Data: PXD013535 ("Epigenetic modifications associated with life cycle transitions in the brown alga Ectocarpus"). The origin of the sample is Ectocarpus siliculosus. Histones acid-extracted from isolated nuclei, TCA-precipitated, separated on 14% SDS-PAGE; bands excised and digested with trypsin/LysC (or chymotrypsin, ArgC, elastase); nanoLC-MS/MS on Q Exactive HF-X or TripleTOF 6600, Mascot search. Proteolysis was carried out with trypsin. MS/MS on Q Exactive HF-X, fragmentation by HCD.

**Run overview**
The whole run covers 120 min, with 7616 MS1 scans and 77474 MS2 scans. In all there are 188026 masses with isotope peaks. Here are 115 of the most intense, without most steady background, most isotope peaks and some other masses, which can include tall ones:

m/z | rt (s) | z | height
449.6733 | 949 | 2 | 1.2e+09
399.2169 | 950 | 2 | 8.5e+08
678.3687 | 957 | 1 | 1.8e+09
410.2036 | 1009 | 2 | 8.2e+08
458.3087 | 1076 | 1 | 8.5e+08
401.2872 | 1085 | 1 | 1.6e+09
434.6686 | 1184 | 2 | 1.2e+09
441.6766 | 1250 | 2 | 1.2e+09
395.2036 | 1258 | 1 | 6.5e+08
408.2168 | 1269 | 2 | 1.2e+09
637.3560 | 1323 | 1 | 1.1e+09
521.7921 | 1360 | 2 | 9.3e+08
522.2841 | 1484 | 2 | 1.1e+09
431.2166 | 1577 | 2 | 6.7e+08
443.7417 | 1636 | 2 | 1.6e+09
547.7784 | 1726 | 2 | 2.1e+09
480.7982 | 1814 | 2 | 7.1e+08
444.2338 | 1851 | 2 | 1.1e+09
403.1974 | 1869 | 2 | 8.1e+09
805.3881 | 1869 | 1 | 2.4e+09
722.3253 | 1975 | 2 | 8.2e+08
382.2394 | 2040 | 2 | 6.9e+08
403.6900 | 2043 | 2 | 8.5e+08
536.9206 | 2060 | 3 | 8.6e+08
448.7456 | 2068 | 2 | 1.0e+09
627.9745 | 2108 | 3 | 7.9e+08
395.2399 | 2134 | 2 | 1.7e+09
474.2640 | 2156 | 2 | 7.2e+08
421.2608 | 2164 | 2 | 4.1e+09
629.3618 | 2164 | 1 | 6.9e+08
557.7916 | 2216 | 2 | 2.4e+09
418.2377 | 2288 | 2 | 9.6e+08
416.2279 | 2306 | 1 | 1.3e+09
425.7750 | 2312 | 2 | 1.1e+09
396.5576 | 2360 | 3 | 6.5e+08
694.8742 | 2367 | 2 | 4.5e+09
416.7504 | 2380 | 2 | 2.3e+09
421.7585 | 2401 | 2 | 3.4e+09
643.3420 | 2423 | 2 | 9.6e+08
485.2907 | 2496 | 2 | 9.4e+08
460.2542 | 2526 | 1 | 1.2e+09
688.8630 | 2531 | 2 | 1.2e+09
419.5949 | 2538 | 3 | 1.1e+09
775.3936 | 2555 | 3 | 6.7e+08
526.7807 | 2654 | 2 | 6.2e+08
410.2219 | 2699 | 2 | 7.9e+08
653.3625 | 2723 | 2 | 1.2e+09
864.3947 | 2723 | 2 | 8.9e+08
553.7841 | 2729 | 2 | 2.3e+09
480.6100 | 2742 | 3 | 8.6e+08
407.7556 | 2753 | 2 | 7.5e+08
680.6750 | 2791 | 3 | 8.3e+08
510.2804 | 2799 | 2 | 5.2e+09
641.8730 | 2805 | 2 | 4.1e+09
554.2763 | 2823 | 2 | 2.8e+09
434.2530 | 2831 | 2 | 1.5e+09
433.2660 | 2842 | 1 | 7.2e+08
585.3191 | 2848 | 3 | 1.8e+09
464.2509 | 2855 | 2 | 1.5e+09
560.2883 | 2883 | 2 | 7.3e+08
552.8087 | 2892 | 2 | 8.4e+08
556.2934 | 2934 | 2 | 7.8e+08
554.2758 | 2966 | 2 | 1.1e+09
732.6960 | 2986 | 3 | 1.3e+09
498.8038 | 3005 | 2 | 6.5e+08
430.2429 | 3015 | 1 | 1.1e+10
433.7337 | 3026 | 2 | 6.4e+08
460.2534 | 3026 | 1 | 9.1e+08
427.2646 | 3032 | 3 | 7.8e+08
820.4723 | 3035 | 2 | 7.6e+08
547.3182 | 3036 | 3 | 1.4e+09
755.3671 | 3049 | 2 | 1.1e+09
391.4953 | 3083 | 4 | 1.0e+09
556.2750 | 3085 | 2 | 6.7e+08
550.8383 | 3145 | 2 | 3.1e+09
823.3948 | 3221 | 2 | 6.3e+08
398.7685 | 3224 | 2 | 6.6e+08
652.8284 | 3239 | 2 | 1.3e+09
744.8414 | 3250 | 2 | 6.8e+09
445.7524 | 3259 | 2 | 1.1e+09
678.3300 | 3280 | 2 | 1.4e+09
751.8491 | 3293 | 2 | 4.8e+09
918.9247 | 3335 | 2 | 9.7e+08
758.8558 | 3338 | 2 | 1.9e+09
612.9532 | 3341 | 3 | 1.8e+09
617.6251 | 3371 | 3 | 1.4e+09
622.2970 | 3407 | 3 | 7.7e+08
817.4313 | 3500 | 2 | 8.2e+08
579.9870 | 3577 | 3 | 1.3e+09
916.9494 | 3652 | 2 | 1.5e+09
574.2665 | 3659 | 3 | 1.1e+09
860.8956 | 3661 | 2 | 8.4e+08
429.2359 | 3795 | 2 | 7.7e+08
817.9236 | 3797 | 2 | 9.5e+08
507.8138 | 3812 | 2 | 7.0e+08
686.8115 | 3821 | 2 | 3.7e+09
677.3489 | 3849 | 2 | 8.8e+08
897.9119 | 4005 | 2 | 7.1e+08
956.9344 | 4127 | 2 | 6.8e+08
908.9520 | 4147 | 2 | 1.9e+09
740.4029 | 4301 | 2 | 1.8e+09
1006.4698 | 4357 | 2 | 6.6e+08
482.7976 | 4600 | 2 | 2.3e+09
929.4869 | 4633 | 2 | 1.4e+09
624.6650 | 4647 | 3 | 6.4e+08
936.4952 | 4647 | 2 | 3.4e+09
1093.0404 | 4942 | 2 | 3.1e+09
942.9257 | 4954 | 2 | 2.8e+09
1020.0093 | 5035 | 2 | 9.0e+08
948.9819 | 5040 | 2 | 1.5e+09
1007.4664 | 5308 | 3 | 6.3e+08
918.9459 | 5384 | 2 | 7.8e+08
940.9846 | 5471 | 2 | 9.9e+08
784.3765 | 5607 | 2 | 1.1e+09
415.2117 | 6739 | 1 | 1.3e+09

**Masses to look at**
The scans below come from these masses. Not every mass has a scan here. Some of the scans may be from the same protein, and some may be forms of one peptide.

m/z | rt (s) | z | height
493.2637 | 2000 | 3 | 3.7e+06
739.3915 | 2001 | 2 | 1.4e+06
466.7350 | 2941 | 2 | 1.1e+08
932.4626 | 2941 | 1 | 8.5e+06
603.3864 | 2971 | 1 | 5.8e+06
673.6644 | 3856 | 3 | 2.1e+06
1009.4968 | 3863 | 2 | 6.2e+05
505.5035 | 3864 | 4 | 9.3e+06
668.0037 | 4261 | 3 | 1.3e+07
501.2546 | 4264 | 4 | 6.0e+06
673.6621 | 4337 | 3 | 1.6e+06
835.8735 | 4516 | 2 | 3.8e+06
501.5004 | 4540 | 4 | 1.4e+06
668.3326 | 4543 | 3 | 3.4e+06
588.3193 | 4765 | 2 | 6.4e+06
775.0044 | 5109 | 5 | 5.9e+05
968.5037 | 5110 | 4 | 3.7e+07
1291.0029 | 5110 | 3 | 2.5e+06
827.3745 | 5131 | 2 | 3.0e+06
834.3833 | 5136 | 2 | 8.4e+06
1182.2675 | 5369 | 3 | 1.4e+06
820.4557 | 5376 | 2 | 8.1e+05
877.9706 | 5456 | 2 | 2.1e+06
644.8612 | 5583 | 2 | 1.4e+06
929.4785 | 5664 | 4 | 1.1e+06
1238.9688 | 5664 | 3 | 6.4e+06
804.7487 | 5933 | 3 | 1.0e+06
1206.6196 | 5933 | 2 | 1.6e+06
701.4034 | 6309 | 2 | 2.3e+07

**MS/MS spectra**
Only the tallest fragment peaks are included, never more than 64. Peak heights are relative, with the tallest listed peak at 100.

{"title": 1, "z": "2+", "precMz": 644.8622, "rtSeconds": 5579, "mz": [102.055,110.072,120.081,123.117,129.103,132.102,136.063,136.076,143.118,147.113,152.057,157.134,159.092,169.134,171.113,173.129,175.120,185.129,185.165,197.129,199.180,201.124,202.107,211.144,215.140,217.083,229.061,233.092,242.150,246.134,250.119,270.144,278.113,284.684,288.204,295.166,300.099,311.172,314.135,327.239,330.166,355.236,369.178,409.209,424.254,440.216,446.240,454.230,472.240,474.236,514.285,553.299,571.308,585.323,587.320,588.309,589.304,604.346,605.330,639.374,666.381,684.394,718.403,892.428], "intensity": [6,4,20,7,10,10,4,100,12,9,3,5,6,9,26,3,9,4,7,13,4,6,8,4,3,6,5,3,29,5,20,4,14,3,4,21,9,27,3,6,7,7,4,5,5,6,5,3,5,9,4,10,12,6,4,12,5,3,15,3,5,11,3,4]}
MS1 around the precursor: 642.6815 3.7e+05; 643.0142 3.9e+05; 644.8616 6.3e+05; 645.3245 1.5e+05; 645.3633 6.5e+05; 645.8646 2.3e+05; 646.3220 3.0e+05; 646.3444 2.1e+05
Fragment matches: 132.102 y1; 295.166 y2; 409.209 y3; 605.330 y5; 171.113 b2; 242.150 b3; 355.236 b4; 571.308 b6; 684.394 b7; 588.309 y5-NH3; 424.254 b5-H2O; 553.299 b6-H2O; 666.381 b7-H2O; 143.118 a2; 327.239 a4; 157.134 AL-CO internal; 169.134 PV-CO internal; 173.129 LS-CO internal; 185.129 AL internal; 197.129 PV internal; 201.124 LS internal; 211.144 LP internal; 217.083 SE internal; 250.119 NY-CO internal; 278.113 NY internal; 311.172 PVN internal; 330.166 LSE internal; 474.236 PVNY internal; 102.055 imm E; 136.076 imm Y
Leading candidate: VAALSELPVNYI
Match confidence: 0.99
Protein: transketolase (Esi_0002_0327, D7FQF5)

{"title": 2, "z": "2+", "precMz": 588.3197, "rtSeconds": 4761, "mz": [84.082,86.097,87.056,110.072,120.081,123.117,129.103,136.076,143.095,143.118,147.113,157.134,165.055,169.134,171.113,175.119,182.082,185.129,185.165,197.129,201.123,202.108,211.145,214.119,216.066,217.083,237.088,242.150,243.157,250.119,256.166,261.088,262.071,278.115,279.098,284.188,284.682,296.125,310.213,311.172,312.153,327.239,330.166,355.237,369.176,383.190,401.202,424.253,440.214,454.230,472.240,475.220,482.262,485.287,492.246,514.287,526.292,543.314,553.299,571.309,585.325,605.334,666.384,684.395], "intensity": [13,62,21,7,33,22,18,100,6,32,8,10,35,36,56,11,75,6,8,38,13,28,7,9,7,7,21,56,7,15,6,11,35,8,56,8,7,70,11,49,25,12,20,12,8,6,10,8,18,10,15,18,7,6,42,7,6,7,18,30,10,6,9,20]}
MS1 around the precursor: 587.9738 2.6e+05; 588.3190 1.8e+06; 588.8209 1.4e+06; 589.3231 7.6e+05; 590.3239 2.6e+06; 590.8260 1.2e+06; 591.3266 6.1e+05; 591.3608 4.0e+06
Compared with scan 1, the neutral mass is about 113.09 Da lighter. Recurring here: scan 1's b2, b3, b4, b6 and b7. Shifted by that mass: that scan's y2 to 182.082 (y1 here), y3 to 296.125 (y2 here), y5 to 492.246 (y4 here).
Fragment matches: 182.082 y1; 296.125 y2; 492.246 y4; 605.334 y5; 171.113 b2; 242.150 b3; 355.237 b4; 571.309 b6; 684.395 b7; 278.115 y2-H2O; 279.098 y2-NH3; 475.220 y4-NH3; 424.253 b5-H2O; 553.299 b6-H2O; 666.384 b7-H2O; 143.118 a2; 327.239 a4; 543.314 a6; 157.134 AL-CO internal; 169.134 PV-CO internal; 185.129 AL internal; 197.129 PV internal; 201.123 LS internal; 211.145 LP internal; 214.119 VN internal; 217.083 SE internal; 256.166 AAL internal; 310.213 LPV internal; 311.172 PVN internal; 330.166 LSE internal; 401.202 ALSE internal; 86.097 imm L/I; 87.056 imm N; 136.076 imm Y
Leading candidate: VAALSELPVNY
Match confidence: 0.99
Protein: transketolase (Esi_0002_0327, D7FQF5)

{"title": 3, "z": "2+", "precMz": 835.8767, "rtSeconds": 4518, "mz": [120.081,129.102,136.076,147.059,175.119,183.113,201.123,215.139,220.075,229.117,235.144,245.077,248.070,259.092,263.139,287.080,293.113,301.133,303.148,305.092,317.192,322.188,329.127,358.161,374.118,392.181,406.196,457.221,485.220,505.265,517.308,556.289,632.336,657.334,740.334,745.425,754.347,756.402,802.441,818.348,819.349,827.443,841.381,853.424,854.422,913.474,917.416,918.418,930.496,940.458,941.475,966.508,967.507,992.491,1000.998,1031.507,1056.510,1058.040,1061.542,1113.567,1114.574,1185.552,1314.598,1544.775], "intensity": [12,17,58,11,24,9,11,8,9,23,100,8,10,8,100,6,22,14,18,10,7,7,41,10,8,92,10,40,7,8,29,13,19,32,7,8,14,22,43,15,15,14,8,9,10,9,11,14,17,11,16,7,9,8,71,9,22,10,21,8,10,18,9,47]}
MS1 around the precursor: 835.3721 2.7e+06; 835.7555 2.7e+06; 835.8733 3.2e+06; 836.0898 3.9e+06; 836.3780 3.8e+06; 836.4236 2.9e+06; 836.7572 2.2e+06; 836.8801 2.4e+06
Fragment matches: 175.119 y1; 485.220 y3; 818.348 y6; 917.416 y7; 248.070 b2; 305.092 b3; 754.347 y6-CH4SO; 853.424 y7-CH4SO; 966.508 y8-CH4SO; 1113.567 y9-CH4SO; 287.080 b3-H2O; 374.118 b4-H2O; 220.075 a2; 120.081 imm F; 136.076 imm Y; 819.349 y6 M+1; 854.422 y7-CH4SO M+1; 918.418 y7 M+1; 967.507 y8-CH4SO M+1; 1114.574 y9-CH4SO M+1
Leading candidate: C(cam)SGSTFLVFADYM(ox)R picked at isotope +1
Match confidence: 0.50
Protein: transketolase (Esi_0002_0327, D7FQF5), if the peptide is right

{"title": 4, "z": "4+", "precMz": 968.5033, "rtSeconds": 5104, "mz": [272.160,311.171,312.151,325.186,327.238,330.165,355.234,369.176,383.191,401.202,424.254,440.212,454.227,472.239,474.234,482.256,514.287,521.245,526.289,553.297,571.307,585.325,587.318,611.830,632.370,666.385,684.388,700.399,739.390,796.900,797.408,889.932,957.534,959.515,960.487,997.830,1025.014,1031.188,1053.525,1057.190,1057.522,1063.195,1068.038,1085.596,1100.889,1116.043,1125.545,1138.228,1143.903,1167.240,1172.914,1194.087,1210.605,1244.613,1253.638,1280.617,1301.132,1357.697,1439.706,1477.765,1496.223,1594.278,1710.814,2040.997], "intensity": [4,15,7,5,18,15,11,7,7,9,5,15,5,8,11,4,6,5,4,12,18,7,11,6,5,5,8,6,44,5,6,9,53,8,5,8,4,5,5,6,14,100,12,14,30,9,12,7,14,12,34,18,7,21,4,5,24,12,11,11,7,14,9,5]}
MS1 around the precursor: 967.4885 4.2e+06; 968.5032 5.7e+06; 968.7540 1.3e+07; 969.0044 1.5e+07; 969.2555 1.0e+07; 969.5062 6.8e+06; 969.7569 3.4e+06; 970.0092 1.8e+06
Relative to scan 1, the neutral mass is about 2582.27 Da heavier. The peaks in common include scan 1's b4, b6 and b7.
Fragment matches: 632.370 y6; 957.534 y9; 1085.596 y10; 611.830 y11²⁺; 1477.765 y14; 739.390 y14²⁺; 796.900 y15²⁺; 889.932 y17²⁺; 1068.038 y21²⁺; 1125.545 y22²⁺; 1194.087 y23²⁺; 1244.613 y24²⁺; 1301.132 y25²⁺; 1357.697 y26²⁺; 1496.223 y28²⁺; 997.830 y28³⁺; 1594.278 y30²⁺; 1063.195 y30³⁺; 1100.889 y31³⁺; 1143.903 y32³⁺; 1172.914 y33³⁺; 1210.605 y34³⁺; 355.234 b4; 571.307 b6; 684.388 b7; 514.287 y5-NH3; 424.254 b5-H2O; 553.297 b6-H2O; 666.385 b7-H2O; 960.487 b18-NH3²⁺; 327.238 a4; 272.160 ALS internal; 311.171 PVN internal; 312.151 LSE-H2O internal; 325.186 QPV internal; 330.165 LSE internal; 401.202 ALSE internal; 454.227 QPVE internal; 474.234 PVNY internal; 587.318 PVNYI internal; 700.399 PVNYIL internal; 797.408 y15²⁺ M+1
Leading candidate: VAALSELPVNYILTHDSIGVGEDGPTHQPVETVSGLR
Match confidence: 0.99
Protein: transketolase (Esi_0002_0327, D7FQF5)

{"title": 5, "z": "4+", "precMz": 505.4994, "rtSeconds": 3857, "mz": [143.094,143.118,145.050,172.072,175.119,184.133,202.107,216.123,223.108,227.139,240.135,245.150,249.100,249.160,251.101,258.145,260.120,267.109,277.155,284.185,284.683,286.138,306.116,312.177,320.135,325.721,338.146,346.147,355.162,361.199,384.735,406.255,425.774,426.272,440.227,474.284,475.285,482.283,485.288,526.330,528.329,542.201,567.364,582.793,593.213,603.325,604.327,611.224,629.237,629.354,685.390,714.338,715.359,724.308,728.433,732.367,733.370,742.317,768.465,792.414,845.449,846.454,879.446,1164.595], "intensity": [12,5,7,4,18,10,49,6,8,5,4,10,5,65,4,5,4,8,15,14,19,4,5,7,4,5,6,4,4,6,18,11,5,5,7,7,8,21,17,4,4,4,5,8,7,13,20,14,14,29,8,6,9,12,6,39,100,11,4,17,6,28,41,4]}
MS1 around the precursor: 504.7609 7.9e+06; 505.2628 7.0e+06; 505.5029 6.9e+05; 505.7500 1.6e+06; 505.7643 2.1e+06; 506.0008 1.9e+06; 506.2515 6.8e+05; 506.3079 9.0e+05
Fragment matches: 175.119 y1; 312.177 y2; 482.283 y4; 629.354 y5; 792.414 y6; 879.446 y7; 440.227 y7²⁺; 582.793 y10²⁺; 267.109 b2; 338.146 b3; 542.201 b5; 629.237 b6; 742.317 b7; 249.100 b2-H2O; 320.135 b3-H2O; 611.224 b6-H2O; 306.116 b6-H2O²⁺; 724.308 b7-H2O; 240.135 GSI-H2O internal; 258.145 GSI internal; 286.138 LN(deam)G internal
Leading candidate: EHAM(ox)GSILN(deam)GISYFGLHR
Match confidence: 0.90
Protein: transketolase (Esi_0002_0327, D7FQF5)

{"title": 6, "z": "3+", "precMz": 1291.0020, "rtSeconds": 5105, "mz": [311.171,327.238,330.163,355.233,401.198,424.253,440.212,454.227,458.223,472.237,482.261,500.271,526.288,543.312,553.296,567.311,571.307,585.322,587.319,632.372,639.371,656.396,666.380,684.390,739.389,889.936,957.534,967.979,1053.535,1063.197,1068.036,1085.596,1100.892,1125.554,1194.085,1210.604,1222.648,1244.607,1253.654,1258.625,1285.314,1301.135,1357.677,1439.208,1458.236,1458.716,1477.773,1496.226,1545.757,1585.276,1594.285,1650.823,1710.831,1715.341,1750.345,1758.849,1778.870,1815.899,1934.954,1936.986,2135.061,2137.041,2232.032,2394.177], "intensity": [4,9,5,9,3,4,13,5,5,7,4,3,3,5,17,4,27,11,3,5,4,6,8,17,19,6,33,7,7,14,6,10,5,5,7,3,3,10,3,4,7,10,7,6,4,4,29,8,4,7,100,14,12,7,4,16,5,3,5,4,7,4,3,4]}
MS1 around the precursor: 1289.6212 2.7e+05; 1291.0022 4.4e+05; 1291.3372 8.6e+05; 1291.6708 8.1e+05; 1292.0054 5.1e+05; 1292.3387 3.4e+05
Same neutral mass as scan 4, in a different charge state and at about the same time. Shared peaks include scan 4's y21²⁺, y22²⁺, y23²⁺, y24²⁺, y25²⁺, y26²⁺, y28²⁺ and y30²⁺.
Fragment matches: 632.372 y6; 957.534 y9; 1085.596 y10; 543.312 y10²⁺; 1222.648 y11; 1477.773 y14; 739.389 y14²⁺; 1778.870 y17; 889.936 y17²⁺; 1934.954 y19; 967.979 y19²⁺; 2135.061 y21; 1068.036 y21²⁺; 1125.554 y22²⁺; 1194.085 y23²⁺; 1244.607 y24²⁺; 1301.135 y25²⁺; 1357.677 y26²⁺; 1439.208 y27²⁺; 1496.226 y28²⁺; 1545.757 y29²⁺; 1594.285 y30²⁺; 1650.823 y31²⁺; 1715.341 y32²⁺; 1758.849 y33²⁺; 355.233 b4; 571.307 b6; 684.390 b7; 2394.177 b23; 1585.276 y30-H2O²⁺; 1750.345 y33-NH3²⁺; 424.253 b5-H2O; 553.296 b6-H2O; 666.380 b7-H2O; 1253.654 b12-NH3; 327.238 a4; 656.396 a7; 1285.314 prec-NH3³⁺; 311.171 PVN internal; 330.163 LSE internal; 454.227 QPVE internal; 526.288 PVETV internal; 587.319 PVNYI internal
Leading candidate: VAALSELPVNYILTHDSIGVGEDGPTHQPVETVSGLR
Match confidence: 0.99
Protein: transketolase (Esi_0002_0327, D7FQF5)

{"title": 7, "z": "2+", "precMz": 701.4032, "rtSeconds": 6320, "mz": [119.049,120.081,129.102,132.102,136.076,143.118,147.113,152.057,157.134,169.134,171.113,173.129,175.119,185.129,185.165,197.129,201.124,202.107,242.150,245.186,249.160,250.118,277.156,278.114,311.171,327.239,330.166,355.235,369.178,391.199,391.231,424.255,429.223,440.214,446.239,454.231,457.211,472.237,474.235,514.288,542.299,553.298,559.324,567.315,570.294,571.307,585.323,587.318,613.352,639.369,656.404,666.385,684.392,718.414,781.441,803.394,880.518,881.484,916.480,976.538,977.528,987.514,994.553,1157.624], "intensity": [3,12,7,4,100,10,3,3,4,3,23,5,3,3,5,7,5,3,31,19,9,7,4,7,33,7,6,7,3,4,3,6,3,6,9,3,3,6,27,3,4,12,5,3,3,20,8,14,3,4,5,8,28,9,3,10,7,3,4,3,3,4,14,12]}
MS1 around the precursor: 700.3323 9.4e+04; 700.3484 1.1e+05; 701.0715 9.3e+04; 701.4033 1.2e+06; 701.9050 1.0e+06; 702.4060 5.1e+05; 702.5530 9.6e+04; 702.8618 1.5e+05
Against scan 1, the neutral mass is about 113.08 Da heavier. The peaks in common include that scan's b2, b3, b4, b6, b7 and y1. Moved by the same mass: that scan's y5 to 718.414 (y6 here).
Fragment matches: 132.102 y1; 245.186 y2; 718.414 y6; 171.113 b2; 242.150 b3; 355.235 b4; 571.307 b6; 684.392 b7; 781.441 b8; 880.518 b9; 994.553 b10; 1157.624 b11; 424.255 b5-H2O; 553.298 b6-H2O; 666.385 b7-H2O; 976.538 b10-H2O; 977.528 b10-NH3; 143.118 a2; 327.239 a4; 157.134 AL-CO internal; 169.134 PV-CO internal; 173.129 LS-CO internal; 185.129 AL internal; 197.129 PV internal; 201.124 LS internal; 249.160 YI-CO internal; 250.118 NY-CO internal; 277.156 YI internal; 278.114 NY internal; 311.171 PVN internal; 330.166 LSE internal; 391.199 NYI internal; 474.235 PVNY internal; 587.318 PVNYI internal; 136.076 imm Y
Leading candidate: VAALSELPVNYIL
Match confidence: 0.99
Protein: transketolase (Esi_0002_0327, D7FQF5)

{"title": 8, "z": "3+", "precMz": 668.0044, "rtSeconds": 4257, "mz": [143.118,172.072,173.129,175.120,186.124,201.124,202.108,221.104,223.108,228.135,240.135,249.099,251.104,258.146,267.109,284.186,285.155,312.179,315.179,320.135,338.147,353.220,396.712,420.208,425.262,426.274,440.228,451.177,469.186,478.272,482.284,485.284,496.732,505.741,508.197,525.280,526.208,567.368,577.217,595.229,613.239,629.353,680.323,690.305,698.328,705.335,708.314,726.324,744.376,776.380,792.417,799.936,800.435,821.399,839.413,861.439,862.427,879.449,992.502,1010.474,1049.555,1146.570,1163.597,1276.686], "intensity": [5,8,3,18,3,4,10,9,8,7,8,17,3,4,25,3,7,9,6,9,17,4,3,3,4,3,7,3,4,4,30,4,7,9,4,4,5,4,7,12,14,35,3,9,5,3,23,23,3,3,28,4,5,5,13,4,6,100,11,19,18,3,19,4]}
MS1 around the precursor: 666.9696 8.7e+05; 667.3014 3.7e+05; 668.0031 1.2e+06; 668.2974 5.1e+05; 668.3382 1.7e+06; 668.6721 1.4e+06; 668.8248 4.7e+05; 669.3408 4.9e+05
Relative to scan 5, the neutral mass is about 16.98 Da lighter. The peaks in common include that scan's b3, y1, y2, y4, y5, y6, y7 and y7²⁺.
Fragment matches: 175.120 y1; 312.179 y2; 425.262 y3; 482.284 y4; 629.353 y5; 315.179 y5²⁺; 792.417 y6; 396.712 y6²⁺; 879.449 y7; 440.228 y7²⁺; 1049.555 y9; 525.280 y9²⁺; 1163.597 y10; 1276.686 y11; 267.109 b2; 338.147 b3; 469.186 b4; 526.208 b5; 613.239 b6; 726.324 b7; 839.413 b8; 420.208 b8²⁺; 1010.474 b10; 505.741 b10²⁺; 861.439 y7-H2O; 862.427 y7-NH3; 1146.570 y10-NH3; 249.099 b2-H2O; 320.135 b3-H2O; 451.177 b4-H2O; 508.197 b5-H2O; 595.229 b6-H2O; 708.314 b7-H2O; 821.399 b8-H2O; 496.732 b10-H2O²⁺; 698.328 a7; 172.072 NG internal; 173.129 SI-CO internal; 201.124 SI internal; 223.108 SY-CO internal; 228.135 LN internal; 240.135 GSI-H2O internal; 251.104 SY internal; 258.146 GSI internal; 285.155 LNG internal
Leading candidate: EHAMGSILNGISYFGLHR
Match confidence: 0.99
Protein: transketolase (Esi_0002_0327, D7FQF5)

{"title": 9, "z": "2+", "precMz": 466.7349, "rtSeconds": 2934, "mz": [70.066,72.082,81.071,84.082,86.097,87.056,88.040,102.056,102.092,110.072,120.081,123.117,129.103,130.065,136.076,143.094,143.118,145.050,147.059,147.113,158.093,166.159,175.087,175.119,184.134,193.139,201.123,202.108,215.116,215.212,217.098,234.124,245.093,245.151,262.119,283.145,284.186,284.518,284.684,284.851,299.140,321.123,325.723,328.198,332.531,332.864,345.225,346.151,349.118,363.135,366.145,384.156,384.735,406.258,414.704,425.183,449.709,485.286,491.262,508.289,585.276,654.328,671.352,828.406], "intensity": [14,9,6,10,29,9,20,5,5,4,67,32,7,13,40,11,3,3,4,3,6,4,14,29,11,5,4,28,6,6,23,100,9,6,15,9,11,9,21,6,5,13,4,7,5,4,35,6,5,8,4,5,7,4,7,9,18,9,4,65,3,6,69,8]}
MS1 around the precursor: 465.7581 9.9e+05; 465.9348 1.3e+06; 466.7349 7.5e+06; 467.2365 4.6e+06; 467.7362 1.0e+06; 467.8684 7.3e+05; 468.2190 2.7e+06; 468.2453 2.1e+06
Fragment matches: 175.119 y1; 345.225 y3; 508.289 y4; 671.352 y5; 262.119 b2; 425.183 b3; 158.093 y1-NH3; 328.198 y3-NH3; 491.262 y4-NH3; 654.328 y5-NH3; 245.093 b2-NH3; 87.056 a1; 234.124 a2; 384.156 YYG internal; 86.097 imm L/I; 120.081 imm F; 136.076 imm Y
Leading candidate: NFYYGIR
Match confidence: 0.99
Protein: transketolase (Esi_0002_0327, D7FQF5)

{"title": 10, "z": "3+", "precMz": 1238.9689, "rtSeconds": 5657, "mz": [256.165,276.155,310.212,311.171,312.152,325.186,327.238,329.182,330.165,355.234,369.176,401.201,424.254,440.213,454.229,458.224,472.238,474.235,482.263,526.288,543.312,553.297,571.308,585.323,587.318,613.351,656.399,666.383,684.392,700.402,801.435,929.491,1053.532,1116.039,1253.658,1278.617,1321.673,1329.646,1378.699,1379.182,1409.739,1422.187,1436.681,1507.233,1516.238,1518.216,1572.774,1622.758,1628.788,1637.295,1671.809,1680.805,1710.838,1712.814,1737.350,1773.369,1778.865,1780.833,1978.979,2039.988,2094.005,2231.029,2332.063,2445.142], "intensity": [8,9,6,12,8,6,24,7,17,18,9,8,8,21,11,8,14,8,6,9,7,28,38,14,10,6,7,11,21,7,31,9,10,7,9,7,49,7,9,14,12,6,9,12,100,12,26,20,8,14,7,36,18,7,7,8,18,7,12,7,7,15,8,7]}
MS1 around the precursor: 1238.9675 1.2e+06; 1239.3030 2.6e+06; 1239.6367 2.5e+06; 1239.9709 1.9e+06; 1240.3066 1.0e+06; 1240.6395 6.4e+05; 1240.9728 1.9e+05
Compared with scan 4, this peptide measures about 156.10 Da lighter. The peaks in common include scan 4's b4, b6 and b7. Moved by the same mass, divided by the ion's charge: that scan's y9 to 801.435 (y8 here), y10 to 929.491 (y9 here), y14 to 1321.673 (y13 here), y23²⁺ to 1116.039 (y22²⁺ here), y30²⁺ to 1516.238 (y29²⁺ here).
Fragment matches: 276.155 y3; 801.435 y8; 929.491 y9; 1321.673 y13; 1436.681 y14; 1622.758 y16; 1778.865 y18; 1978.979 y20; 2094.005 y21; 2231.029 y22; 1116.039 y22²⁺; 2332.063 y23; 2445.142 y24; 1516.238 y29²⁺; 1572.774 y30²⁺; 1637.295 y31²⁺; 1680.805 y32²⁺; 1737.350 y33²⁺; 355.234 b4; 571.308 b6; 684.392 b7; 1507.233 y29-H2O²⁺; 1628.788 y31-NH3²⁺; 1671.809 y32-H2O²⁺; 424.254 b5-H2O; 553.297 b6-H2O; 666.383 b7-H2O; 1253.658 b12-NH3; 327.238 a4; 543.312 a6; 656.399 a7; 256.165 AAL internal; 310.212 LPV internal; 311.171 PVN internal; 312.152 LSE-H2O internal; 325.186 QPV internal; 330.165 LSE internal; 401.201 ALSE internal; 454.229 QPVE internal; 474.235 PVNY internal; 526.288 PVETV internal; 587.318 PVNYI internal; 700.402 PVNYIL internal
Leading candidate: VAALSELPVNYILTHDSIGVGEDGPTHQPVETVSGL
Match confidence: 0.90
Protein: transketolase (Esi_0002_0327, D7FQF5)

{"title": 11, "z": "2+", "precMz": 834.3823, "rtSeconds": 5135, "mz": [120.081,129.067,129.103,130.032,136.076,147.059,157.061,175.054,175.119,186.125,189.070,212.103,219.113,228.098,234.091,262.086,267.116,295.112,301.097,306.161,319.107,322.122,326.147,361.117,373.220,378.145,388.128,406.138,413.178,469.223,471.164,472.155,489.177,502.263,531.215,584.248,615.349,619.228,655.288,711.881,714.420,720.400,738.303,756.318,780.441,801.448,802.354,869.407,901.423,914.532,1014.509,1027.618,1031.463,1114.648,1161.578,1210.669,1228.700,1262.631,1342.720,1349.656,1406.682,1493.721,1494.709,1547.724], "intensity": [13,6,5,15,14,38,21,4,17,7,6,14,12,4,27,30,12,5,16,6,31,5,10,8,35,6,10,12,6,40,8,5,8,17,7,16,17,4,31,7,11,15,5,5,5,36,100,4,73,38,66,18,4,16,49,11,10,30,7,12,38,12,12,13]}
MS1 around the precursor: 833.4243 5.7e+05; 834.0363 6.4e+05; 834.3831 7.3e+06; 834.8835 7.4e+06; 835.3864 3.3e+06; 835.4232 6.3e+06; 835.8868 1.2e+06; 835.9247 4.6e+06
Fragment matches: 175.119 y1; 306.161 y2; 469.223 y3; 584.248 y4; 655.288 y5; 802.354 y6; 901.423 y7; 1014.509 y8; 1161.578 y9; 1262.631 y10; 1349.656 y11; 1406.682 y12; 1493.721 y13; 262.086 b2; 319.107 b3; 406.138 b4; 301.097 b3-H2O; 388.128 b4-H2O; 489.177 b5-H2O; 147.059 a1; 234.091 a2; 378.145 a4; 219.113 FA internal; 267.116 YM-CO internal; 295.112 YM internal; 120.081 imm F; 136.076 imm Y
Leading candidate: C(pam)SGSTFLVFADYMR
Match confidence: 0.90
Protein: transketolase (Esi_0002_0327, D7FQF5)

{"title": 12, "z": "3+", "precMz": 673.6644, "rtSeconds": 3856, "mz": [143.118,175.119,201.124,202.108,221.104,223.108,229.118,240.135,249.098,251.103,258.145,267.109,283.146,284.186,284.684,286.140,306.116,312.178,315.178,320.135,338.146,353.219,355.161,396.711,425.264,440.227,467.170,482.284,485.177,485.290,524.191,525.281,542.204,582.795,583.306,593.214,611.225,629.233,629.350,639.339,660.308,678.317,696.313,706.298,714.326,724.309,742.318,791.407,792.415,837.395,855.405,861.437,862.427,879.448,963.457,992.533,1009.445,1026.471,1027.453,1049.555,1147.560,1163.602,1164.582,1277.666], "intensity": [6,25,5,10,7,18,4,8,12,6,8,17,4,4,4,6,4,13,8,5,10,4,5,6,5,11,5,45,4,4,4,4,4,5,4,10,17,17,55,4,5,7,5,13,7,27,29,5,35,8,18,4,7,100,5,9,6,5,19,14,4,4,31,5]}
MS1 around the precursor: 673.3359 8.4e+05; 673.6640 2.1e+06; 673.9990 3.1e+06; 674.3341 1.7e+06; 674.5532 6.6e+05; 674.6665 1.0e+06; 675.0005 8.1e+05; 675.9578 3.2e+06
Same neutral mass as scan 5, in a different charge state and at about the same time. The peaks in common include scan 5's y1, y2, y4, y5, y6, y7, y7²⁺ and y10²⁺.
Fragment matches: 175.119 y1; 312.178 y2; 425.264 y3; 482.284 y4; 629.350 y5; 315.178 y5²⁺; 792.415 y6; 396.711 y6²⁺; 879.448 y7; 440.227 y7²⁺; 992.533 y8; 1049.555 y9; 525.281 y9²⁺; 1164.582 y10; 582.795 y10²⁺; 1277.666 y11; 639.339 y11²⁺; 267.109 b2; 338.146 b3; 485.177 b4; 542.204 b5; 629.233 b6; 742.318 b7; 855.405 b8; 1027.453 b10; 861.437 y7-H2O; 862.427 y7-NH3; 1147.560 y10-NH3; 249.098 b2-H2O; 320.135 b3-H2O; 467.170 b4-H2O; 524.191 b5-H2O; 611.225 b6-H2O; 306.116 b6-H2O²⁺; 678.317 b7-CH4SO; 724.309 b7-H2O; 791.407 b8-CH4SO; 837.395 b8-H2O; 963.457 b10-CH4SO; 1009.445 b10-H2O; 714.326 a7; 201.124 SI internal; 223.108 SY-CO internal; 229.118 LN(deam) internal; 240.135 GSI-H2O internal; 251.103 SY internal; 258.145 GSI internal; 286.140 LN(deam)G internal
Leading candidate: EHAM(ox)GSILN(deam)GISYFGLHR
Match confidence: 0.99
Protein: transketolase (Esi_0002_0327, D7FQF5)

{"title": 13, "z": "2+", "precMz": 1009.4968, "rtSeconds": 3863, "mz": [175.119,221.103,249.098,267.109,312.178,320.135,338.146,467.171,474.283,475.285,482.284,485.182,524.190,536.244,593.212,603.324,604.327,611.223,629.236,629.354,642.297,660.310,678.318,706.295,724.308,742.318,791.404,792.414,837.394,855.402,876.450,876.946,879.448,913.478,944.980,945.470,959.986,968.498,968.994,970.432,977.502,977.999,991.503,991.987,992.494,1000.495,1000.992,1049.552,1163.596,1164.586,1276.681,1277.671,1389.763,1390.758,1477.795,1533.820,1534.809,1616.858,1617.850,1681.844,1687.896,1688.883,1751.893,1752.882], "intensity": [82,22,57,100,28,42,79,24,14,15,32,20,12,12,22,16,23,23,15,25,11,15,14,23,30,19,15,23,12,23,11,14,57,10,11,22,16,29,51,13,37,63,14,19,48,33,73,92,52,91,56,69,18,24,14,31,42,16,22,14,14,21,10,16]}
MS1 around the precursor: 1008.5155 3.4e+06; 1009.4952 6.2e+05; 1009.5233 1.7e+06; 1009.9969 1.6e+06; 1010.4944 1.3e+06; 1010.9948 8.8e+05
Compared with scan 5, this peptide measures about 0.99 Da lighter. Recurring here: scan 5's b6, b7, y1, y2, y4, y5, y6 and y7.
Fragment matches: 175.119 y1; 312.178 y2; 482.284 y4; 629.354 y5; 792.414 y6; 879.448 y7; 1049.552 y9; 1163.596 y10; 1276.681 y11; 1389.763 y12; 1533.820 y14; 1751.893 y16; 876.450 y16²⁺; 944.980 y17²⁺; 267.109 b2; 338.146 b3; 485.182 b4; 629.236 b6; 742.318 b7; 855.402 b8; 1616.858 y15-CH4SO; 1687.896 y16-CH4SO; 249.098 b2-H2O; 320.135 b3-H2O; 467.171 b4-H2O; 524.190 b5-H2O; 611.223 b6-H2O; 678.318 b7-CH4SO; 724.308 b7-H2O; 791.404 b8-CH4SO; 837.394 b8-H2O; 977.502 prec-CH4SO²⁺; 1000.495 prec-H2O²⁺; 1000.992 prec-NH3²⁺; 876.946 y16²⁺ M+1; 977.999 prec-CH4SO²⁺ M+1; 1390.758 y12 M+1; 1617.850 y15-CH4SO M+1; 1752.882 y16 M+1
Leading candidate: EHAM(ox)GSILNGISYFGLHR
Match confidence: 0.99
Protein: transketolase (Esi_0002_0327, D7FQF5)

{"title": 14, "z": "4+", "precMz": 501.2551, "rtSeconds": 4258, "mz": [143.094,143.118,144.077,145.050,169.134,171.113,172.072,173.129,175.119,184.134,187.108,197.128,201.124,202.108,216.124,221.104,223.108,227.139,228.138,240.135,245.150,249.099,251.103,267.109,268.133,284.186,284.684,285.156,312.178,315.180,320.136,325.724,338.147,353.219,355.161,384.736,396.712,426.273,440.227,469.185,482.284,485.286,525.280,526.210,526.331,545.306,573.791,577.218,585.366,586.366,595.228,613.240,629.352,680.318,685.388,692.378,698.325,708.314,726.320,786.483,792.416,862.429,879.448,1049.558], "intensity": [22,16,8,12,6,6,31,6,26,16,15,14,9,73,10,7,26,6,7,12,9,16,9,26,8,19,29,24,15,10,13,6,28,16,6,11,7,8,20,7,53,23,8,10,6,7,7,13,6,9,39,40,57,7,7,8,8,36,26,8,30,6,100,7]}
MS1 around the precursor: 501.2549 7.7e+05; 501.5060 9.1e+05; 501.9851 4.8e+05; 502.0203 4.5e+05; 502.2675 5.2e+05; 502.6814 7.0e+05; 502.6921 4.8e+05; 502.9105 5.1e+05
The same neutral mass as scan 8, in a different charge state and at about the same time. Shared peaks include that scan's y5, y5²⁺, y6, y6²⁺, y7, y7²⁺, y9 and y9²⁺.
Fragment matches: 175.119 y1; 312.178 y2; 482.284 y4; 629.352 y5; 315.180 y5²⁺; 792.416 y6; 396.712 y6²⁺; 879.448 y7; 440.227 y7²⁺; 1049.558 y9; 525.280 y9²⁺; 267.109 b2; 338.147 b3; 469.185 b4; 526.210 b5; 613.240 b6; 726.320 b7; 862.429 y7-NH3; 573.791 y10-NH3²⁺; 249.099 b2-H2O; 320.136 b3-H2O; 595.228 b6-H2O; 708.314 b7-H2O; 698.325 a7; 143.118 GI-CO internal; 144.077 NG-CO internal; 171.113 GI internal; 172.072 NG internal; 173.129 SI-CO internal; 201.124 SI internal; 223.108 SY-CO internal; 251.103 SY internal; 285.156 LNG internal
Leading candidate: EHAMGSILNGISYFGLHR
Match confidence: 0.99
Protein: transketolase (Esi_0002_0327, D7FQF5)

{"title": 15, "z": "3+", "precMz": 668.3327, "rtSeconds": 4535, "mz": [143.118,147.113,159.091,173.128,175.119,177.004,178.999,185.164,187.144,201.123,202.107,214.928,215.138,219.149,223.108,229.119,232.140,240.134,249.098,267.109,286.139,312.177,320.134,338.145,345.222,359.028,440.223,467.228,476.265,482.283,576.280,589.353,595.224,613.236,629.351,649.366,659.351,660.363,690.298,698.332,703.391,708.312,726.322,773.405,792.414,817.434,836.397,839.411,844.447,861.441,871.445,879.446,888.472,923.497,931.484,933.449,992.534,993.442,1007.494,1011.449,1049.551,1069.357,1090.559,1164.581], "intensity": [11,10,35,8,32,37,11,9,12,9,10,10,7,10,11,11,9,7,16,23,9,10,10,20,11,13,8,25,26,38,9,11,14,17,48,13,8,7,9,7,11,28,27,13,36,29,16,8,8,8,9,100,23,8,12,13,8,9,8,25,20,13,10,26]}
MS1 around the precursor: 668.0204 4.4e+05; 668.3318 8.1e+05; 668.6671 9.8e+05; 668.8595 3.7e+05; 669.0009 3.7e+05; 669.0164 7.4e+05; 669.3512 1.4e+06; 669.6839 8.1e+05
Relative to scan 8, this peptide measures about 0.98 Da heavier. Recurring here: scan 8's y1, y2, y4, y5, y6, y7, y7²⁺ and y9. Moved by the same mass: that scan's b10 to 1011.449, y10 to 1164.581.
Fragment matches: 175.119 y1; 312.177 y2; 482.283 y4; 629.351 y5; 792.414 y6; 879.446 y7; 440.223 y7²⁺; 992.534 y8; 1049.551 y9; 1164.581 y10; 267.109 b2; 338.145 b3; 613.236 b6; 726.322 b7; 839.411 b8; 1011.449 b10; 861.441 y7-H2O; 249.098 b2-H2O; 320.134 b3-H2O; 595.224 b6-H2O; 708.312 b7-H2O; 993.442 b10-H2O; 698.332 a7; 173.128 SI-CO internal; 201.123 SI internal; 229.119 LN(deam) internal; 286.139 LN(deam)G internal
Leading candidate: EHAMGSILN(deam)GISYFGLHR
Match confidence: 0.99
Protein: transketolase (Esi_0002_0327, D7FQF5)

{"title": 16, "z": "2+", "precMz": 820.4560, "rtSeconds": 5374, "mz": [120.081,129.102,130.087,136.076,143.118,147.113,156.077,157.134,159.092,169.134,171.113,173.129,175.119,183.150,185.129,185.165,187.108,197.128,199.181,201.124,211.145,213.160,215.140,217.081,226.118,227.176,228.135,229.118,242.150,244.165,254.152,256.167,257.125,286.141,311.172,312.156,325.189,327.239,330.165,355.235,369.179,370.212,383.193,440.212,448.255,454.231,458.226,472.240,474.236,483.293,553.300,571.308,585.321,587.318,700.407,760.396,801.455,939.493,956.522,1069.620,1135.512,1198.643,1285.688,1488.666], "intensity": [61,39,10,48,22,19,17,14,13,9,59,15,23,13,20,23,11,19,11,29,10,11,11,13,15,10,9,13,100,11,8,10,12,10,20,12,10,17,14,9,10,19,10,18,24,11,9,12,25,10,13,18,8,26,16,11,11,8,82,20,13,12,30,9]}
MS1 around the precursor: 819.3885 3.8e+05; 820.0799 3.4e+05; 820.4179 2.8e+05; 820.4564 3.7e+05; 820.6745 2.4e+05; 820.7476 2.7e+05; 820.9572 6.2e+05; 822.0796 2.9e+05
Compared with scan 7, the neutral mass is about 238.11 Da heavier. Shared peaks include that scan's b2, b3, b4 and b6. Shifted by that mass: scan 7's y1 to 370.212 (y3 here), y2 to 483.293 (y4 here), y6 to 956.522 (y8 here).
Fragment matches: 156.077 y1; 257.125 y2; 370.212 y3; 483.293 y4; 760.396 y6; 956.522 y8; 1198.643 y10; 1285.688 y11; 171.113 b2; 242.150 b3; 355.235 b4; 571.308 b6; 939.493 y8-NH3; 553.300 b6-H2O; 143.118 a2; 327.239 a4; 157.134 AL-CO internal; 169.134 PV-CO internal; 173.129 LS-CO internal; 183.150 LP-CO internal; 185.129 AL internal; 197.128 PV internal; 199.181 IL-CO internal; 201.124 LS internal; 211.145 LP internal; 215.140 LT internal; 217.081 SE internal; 227.176 IL internal; 256.167 AAL internal; 311.172 PVN internal; 312.156 LSE-H2O internal; 330.165 LSE internal; 474.236 PVNY internal; 587.318 PVNYI internal; 700.407 PVNYIL internal; 136.076 imm Y
Leading candidate: VAALSELPVNYILTH
Match confidence: 0.99
Protein: transketolase (Esi_0002_0327, D7FQF5)

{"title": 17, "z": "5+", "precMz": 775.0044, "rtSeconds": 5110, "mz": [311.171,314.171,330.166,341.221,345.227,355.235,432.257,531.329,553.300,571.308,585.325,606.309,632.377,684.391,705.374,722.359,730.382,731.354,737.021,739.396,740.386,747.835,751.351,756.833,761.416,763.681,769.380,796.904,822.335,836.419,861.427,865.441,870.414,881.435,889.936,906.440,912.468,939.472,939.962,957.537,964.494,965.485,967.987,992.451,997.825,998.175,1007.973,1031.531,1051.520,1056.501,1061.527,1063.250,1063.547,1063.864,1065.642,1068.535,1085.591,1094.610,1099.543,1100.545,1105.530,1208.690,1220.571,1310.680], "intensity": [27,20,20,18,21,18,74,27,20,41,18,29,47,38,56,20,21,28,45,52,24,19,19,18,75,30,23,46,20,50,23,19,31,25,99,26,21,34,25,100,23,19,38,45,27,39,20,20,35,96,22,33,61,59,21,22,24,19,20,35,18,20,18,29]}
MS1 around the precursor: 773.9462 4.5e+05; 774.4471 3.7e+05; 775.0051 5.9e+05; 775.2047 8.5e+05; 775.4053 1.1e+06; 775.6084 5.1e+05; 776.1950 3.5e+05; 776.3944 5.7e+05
The same neutral mass as scan 6, at another charge and at about the same time. The peaks in common include scan 6's b6, b7, y6, y9, y10, y14²⁺, y17²⁺ and y19²⁺.
Fragment matches: 345.227 y3; 432.257 y4; 531.329 y5; 632.377 y6; 761.416 y7; 957.537 y9; 1085.591 y10; 739.396 y14²⁺; 796.904 y15²⁺; 861.427 y16²⁺; 889.936 y17²⁺; 939.472 y18²⁺; 967.987 y19²⁺; 997.825 y28³⁺; 355.235 b4; 571.308 b6; 684.391 b7; 730.382 y14-H2O²⁺; 881.435 y17-NH3²⁺; 553.300 b6-H2O; 311.171 PVN internal; 330.166 LSE internal
Leading candidate: VAALSELPVNYILTHDSIGVGEDGPTHQPVETVSGLR
Match confidence: 0.99
Protein: transketolase (Esi_0002_0327, D7FQF5)

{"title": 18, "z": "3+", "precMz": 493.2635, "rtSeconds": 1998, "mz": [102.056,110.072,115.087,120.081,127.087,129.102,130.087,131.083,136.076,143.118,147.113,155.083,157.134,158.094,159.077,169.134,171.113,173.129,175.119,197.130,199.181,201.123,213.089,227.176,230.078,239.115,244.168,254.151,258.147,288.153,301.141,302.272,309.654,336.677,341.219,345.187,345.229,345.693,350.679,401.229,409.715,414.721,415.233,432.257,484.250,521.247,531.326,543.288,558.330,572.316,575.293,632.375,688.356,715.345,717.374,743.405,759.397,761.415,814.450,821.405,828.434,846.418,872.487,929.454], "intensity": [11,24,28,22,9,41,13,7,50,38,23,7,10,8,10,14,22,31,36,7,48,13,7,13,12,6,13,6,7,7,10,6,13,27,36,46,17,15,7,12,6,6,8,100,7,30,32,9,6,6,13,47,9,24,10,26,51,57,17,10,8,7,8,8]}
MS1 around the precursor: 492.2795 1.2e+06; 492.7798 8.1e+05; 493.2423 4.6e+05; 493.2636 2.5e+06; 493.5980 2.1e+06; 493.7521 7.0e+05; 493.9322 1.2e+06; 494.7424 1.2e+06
Against scan 17, the neutral mass is about 2393.22 Da lighter. The peaks in common include scan 17's y3, y4, y5, y6 and y7.
Fragment matches: 175.119 y1; 345.229 y3; 432.257 y4; 531.326 y5; 632.375 y6; 761.415 y7; 155.083 b2; 521.247 b5; 309.654 b6²⁺; 717.374 b7; 846.418 b8; 158.094 y1-NH3; 415.233 y4-NH3; 743.405 y7-H2O; 301.141 b6-NH3²⁺; 350.679 b7-NH3²⁺; 929.454 b9-H2O; 127.087 a2; 258.147 SGL internal; 102.056 imm E; 110.072 imm H
Leading candidate: GPTHQPVETVSGLR
Match confidence: 0.99
Protein: transketolase (Esi_0002_0327, D7FQF5)

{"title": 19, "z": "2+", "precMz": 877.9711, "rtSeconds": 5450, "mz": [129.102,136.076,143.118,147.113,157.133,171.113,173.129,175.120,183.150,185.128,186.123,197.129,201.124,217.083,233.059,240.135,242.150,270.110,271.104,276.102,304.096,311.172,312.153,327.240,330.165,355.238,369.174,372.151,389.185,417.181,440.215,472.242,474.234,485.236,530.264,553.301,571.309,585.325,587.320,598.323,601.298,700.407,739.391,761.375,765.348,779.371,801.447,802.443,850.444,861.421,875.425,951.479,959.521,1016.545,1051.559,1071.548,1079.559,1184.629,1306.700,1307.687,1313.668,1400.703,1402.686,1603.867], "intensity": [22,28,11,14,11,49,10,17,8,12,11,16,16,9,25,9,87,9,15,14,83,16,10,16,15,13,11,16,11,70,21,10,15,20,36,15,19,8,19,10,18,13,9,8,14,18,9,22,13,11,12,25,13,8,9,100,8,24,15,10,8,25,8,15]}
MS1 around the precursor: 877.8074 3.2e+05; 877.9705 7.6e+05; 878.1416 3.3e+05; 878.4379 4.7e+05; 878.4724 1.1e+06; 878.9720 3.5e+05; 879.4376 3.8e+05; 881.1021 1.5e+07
Against scan 16, this peptide measures about 115.03 Da heavier. Shared peaks include that scan's b2, b3, b4 and b6. Moved by the same mass: that scan's y1 to 271.104 (y2 here), y2 to 372.151 (y3 here), y3 to 485.236 (y4 here), y4 to 598.323 (y5 here), y6 to 875.425 (y7 here).
Fragment matches: 271.104 y2; 372.151 y3; 485.236 y4; 598.323 y5; 761.375 y6; 875.425 y7; 1071.548 y9; 1184.629 y10; 1313.668 y11; 1400.703 y12; 171.113 b2; 242.150 b3; 355.238 b4; 571.309 b6; 553.301 b6-H2O; 802.443 b15-H2O²⁺; 143.118 a2; 327.240 a4; 157.133 AL-CO internal; 173.129 LS-CO internal; 185.128 AL internal; 197.129 PV internal; 201.124 LS internal; 217.083 SE internal; 311.172 PVN internal; 312.153 LSE-H2O internal; 330.165 LSE internal; 474.234 PVNY internal; 587.320 PVNYI internal; 700.407 PVNYIL internal; 136.076 imm Y
Leading candidate: VAALSELPVNYILTHD
Match confidence: 0.99
Protein: transketolase (Esi_0002_0327, D7FQF5)

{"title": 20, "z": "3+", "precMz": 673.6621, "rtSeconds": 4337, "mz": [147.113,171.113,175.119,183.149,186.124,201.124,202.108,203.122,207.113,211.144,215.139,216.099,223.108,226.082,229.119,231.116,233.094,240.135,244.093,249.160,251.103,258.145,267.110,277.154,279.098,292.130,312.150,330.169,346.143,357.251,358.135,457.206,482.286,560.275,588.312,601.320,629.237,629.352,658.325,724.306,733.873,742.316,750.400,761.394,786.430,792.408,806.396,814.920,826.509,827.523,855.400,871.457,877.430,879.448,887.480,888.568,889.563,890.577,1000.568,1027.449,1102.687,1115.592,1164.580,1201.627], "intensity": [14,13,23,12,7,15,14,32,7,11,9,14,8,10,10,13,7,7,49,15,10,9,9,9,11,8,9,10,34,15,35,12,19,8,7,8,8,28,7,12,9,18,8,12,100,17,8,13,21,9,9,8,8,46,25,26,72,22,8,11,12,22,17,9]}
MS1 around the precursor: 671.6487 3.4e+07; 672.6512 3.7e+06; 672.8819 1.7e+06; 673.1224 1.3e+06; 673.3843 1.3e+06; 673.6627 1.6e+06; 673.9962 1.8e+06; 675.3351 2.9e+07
Same neutral mass as scan 5, in a different charge state, but 8 min later. Recurring here: scan 5's b2, b6, b7, y1, y4, y5, y6 and y7.
Fragment matches: 175.119 y1; 482.286 y4; 629.352 y5; 792.408 y6; 879.448 y7; 1164.580 y10; 267.110 b2; 629.237 b6; 742.316 b7; 855.400 b8; 1027.449 b10; 724.306 b7-H2O; 240.135 GSI-H2O internal; 258.145 GSI internal
Leading candidate: EHAM(ox)GSILN(deam)GISYFGLHR
Match confidence: 0.90
Protein: transketolase (Esi_0002_0327, D7FQF5)

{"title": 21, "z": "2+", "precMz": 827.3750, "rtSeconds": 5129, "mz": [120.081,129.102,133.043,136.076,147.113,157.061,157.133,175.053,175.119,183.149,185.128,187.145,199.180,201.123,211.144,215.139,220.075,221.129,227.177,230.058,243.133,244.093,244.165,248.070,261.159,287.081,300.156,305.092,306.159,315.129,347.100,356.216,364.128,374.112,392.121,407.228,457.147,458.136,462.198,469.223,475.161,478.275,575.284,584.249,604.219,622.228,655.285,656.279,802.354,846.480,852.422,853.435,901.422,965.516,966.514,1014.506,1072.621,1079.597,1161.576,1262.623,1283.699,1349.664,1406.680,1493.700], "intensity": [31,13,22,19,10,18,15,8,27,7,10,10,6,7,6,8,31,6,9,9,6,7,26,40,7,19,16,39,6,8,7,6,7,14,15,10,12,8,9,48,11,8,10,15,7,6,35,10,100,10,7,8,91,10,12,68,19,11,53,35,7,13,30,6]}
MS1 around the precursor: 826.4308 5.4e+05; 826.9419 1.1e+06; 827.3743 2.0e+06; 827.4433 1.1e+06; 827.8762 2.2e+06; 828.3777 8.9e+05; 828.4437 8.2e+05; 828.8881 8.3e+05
Compared with scan 11, the neutral mass is about 14.01 Da lighter. The peaks in common include that scan's y6, y7, y8, y9, y10, y11, y12 and y13. Shifted by that mass: that scan's b2 to 248.070, b3 to 305.092, b4 to 392.121.
Fragment matches: 175.119 y1; 306.159 y2; 469.223 y3; 584.249 y4; 655.285 y5; 802.354 y6; 901.422 y7; 1014.506 y8; 1161.576 y9; 1262.623 y10; 1349.664 y11; 1406.680 y12; 1493.700 y13; 248.070 b2; 305.092 b3; 392.121 b4; 230.058 b2-H2O; 287.081 b3-H2O; 374.112 b4-H2O; 475.161 b5-H2O; 622.228 b6-H2O; 133.043 a1; 220.075 a2; 364.128 a4; 261.159 FL internal; 120.081 imm F; 136.076 imm Y
Leading candidate: C(cam)SGSTFLVFADYMR
Match confidence: 0.99
Protein: transketolase (Esi_0002_0327, D7FQF5)

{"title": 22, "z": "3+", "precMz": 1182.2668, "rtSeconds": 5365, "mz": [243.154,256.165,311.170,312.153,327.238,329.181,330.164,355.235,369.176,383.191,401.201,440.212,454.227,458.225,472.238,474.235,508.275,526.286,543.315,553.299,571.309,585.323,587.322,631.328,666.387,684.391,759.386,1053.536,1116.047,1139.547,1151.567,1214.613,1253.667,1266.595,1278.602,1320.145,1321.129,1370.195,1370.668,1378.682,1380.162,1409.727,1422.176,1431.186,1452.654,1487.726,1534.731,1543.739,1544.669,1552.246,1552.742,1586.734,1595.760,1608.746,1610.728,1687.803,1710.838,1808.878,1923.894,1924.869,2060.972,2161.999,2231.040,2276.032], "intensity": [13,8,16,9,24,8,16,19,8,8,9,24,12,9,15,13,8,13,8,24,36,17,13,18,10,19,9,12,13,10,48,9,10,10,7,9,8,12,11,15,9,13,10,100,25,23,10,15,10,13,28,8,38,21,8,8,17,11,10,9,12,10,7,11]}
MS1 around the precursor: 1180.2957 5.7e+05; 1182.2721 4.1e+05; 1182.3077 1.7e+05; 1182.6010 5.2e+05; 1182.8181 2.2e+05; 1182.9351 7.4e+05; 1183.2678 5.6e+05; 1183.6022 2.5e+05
Relative to scan 10, this peptide measures about 170.11 Da lighter. The peaks in common include scan 10's b4, b6 and b7. Shifted by that mass: that scan's y8 to 631.328 (y6 here), y9 to 759.386 (y7 here), y13 to 1151.567 (y11 here), y14 to 1266.595 (y12 here), y16 to 1452.654 (y14 here).
Fragment matches: 631.328 y6; 759.386 y7; 1151.567 y11; 1266.595 y12; 1452.654 y14; 1608.746 y16; 1808.878 y18; 1923.894 y19; 2060.972 y20; 2161.999 y21; 1431.186 y27²⁺; 1487.726 y28²⁺; 1552.246 y29²⁺; 1595.760 y30²⁺; 355.235 b4; 571.309 b6; 684.391 b7; 440.212 y8-NH3²⁺; 1422.176 y27-H2O²⁺; 1543.739 y29-NH3²⁺; 553.299 b6-H2O; 666.387 b7-H2O; 1253.667 b12-NH3; 327.238 a4; 543.315 a6; 256.165 AAL internal; 311.170 PVN internal; 312.153 LSE-H2O internal; 330.164 LSE internal; 401.201 ALSE internal; 454.227 QPVE internal; 474.235 PVNY internal; 526.286 PVETV internal; 1552.742 y29²⁺ M+1
Leading candidate: VAALSELPVNYILTHDSIGVGEDGPTHQPVETVS
Match confidence: 0.90
Protein: transketolase (Esi_0002_0327, D7FQF5)

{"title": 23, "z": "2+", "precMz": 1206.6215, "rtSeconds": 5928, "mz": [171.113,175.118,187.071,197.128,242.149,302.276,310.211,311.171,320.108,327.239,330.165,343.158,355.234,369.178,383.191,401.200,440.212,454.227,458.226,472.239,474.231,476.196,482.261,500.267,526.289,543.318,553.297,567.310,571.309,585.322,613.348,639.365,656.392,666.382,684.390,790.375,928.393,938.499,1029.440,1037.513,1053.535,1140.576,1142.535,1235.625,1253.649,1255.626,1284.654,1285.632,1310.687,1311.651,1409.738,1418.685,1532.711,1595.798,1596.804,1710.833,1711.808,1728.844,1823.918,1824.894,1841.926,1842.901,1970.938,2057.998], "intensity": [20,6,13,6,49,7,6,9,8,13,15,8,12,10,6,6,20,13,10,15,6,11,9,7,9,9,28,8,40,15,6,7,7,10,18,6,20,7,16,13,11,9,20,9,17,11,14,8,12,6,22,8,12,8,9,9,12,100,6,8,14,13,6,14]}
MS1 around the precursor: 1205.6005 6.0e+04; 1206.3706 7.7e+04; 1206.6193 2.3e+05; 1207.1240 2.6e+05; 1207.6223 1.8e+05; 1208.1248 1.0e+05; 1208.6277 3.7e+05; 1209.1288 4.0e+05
Relative to scan 19, the neutral mass is about 657.30 Da heavier. Recurring here: scan 19's b2, b3, b4 and b6. Shifted by that mass: scan 19's y2 to 928.393 (y9 here), y3 to 1029.440 (y10 here), y4 to 1142.535 (y11 here), y5 to 1255.626 (y12 here), y6 to 1418.685 (y13 here).
Fragment matches: 320.108 y3; 476.196 y5; 928.393 y9; 1029.440 y10; 1142.535 y11; 1255.626 y12; 1418.685 y13; 1532.711 y14; 1728.844 y16; 1841.926 y17; 1970.938 y18; 2057.998 y19; 171.113 b2; 242.149 b3; 355.234 b4; 571.309 b6; 684.390 b7; 1823.918 b17; 1710.833 y16-H2O; 1711.808 y16-NH3; 1824.894 y17-NH3; 553.297 b6-H2O; 666.382 b7-H2O; 1140.576 b11-NH3; 327.239 a4; 656.392 a7; 187.071 GE internal; 197.128 PV internal; 310.211 LPV internal; 311.171 PVN internal; 330.165 LSE internal; 343.158 GVGE internal; 401.200 ALSE internal; 474.231 PVNY internal
Leading candidate: VAALSELPVNYILTHDSIGVGED
Match confidence: 0.99
Protein: transketolase (Esi_0002_0327, D7FQF5)

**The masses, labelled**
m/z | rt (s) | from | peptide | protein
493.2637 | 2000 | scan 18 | GPTHQPVETVSGLR | transketolase (D7FQF5)
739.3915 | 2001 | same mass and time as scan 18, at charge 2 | GPTHQPVETVSGLR | transketolase (D7FQF5)
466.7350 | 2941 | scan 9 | NFYYGIR | transketolase (D7FQF5)
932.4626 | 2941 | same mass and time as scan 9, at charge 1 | NFYYGIR | transketolase (D7FQF5)
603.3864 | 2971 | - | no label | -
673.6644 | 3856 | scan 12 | EHAM(ox)GSILN(deam)GISYFGLHR | transketolase (D7FQF5)
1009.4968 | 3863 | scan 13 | EHAM(ox)GSILNGISYFGLHR | transketolase (D7FQF5)
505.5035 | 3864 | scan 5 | EHAM(ox)GSILN(deam)GISYFGLHR | transketolase (D7FQF5)
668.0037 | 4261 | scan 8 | EHAMGSILNGISYFGLHR | transketolase (D7FQF5)
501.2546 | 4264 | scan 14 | EHAMGSILNGISYFGLHR | transketolase (D7FQF5)
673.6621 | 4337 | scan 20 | EHAM(ox)GSILN(deam)GISYFGLHR | transketolase (D7FQF5)
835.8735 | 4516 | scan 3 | C(cam)SGSTFLVFADYM(ox)R picked at isotope +1 (uncertain) | transketolase (D7FQF5), if the peptide is right
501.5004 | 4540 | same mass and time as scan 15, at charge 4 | EHAMGSILN(deam)GISYFGLHR | transketolase (D7FQF5)
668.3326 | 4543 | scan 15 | EHAMGSILN(deam)GISYFGLHR | transketolase (D7FQF5)
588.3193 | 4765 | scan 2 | VAALSELPVNY | transketolase (D7FQF5)
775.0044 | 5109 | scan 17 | VAALSELPVNYILTHDSIGVGEDGPTHQPVETVSGLR | transketolase (D7FQF5)
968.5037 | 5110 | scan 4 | VAALSELPVNYILTHDSIGVGEDGPTHQPVETVSGLR | transketolase (D7FQF5)
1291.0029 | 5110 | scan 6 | VAALSELPVNYILTHDSIGVGEDGPTHQPVETVSGLR | transketolase (D7FQF5)
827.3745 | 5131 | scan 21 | C(cam)SGSTFLVFADYMR | transketolase (D7FQF5)
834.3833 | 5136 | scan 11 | C(pam)SGSTFLVFADYMR | transketolase (D7FQF5)
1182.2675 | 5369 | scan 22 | VAALSELPVNYILTHDSIGVGEDGPTHQPVETVS | transketolase (D7FQF5)
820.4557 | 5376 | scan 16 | VAALSELPVNYILTH | transketolase (D7FQF5)
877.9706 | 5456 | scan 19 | VAALSELPVNYILTHD | transketolase (D7FQF5)
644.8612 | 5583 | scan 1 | VAALSELPVNYI | transketolase (D7FQF5)
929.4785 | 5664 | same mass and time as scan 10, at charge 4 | VAALSELPVNYILTHDSIGVGEDGPTHQPVETVSGL | transketolase (D7FQF5)
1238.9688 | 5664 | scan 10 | VAALSELPVNYILTHDSIGVGEDGPTHQPVETVSGL | transketolase (D7FQF5)
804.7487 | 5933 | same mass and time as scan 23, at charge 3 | VAALSELPVNYILTHDSIGVGED | transketolase (D7FQF5)
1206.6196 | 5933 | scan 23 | VAALSELPVNYILTHDSIGVGED | transketolase (D7FQF5)
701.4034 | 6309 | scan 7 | VAALSELPVNYIL | transketolase (D7FQF5)

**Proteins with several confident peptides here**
- Scans 1, 2, 4, 5, 6, 7, 8, 9, 10, 11, 12, 13, 14, 15, 16, 17, 18, 19, 20, 21, 22 and 23: 13 peptides of transketolase (Esi_0002_0327, D7FQF5). These scans cover residues 471-509 and 514-550 of its 729 residues. Scan 3 may belong here too.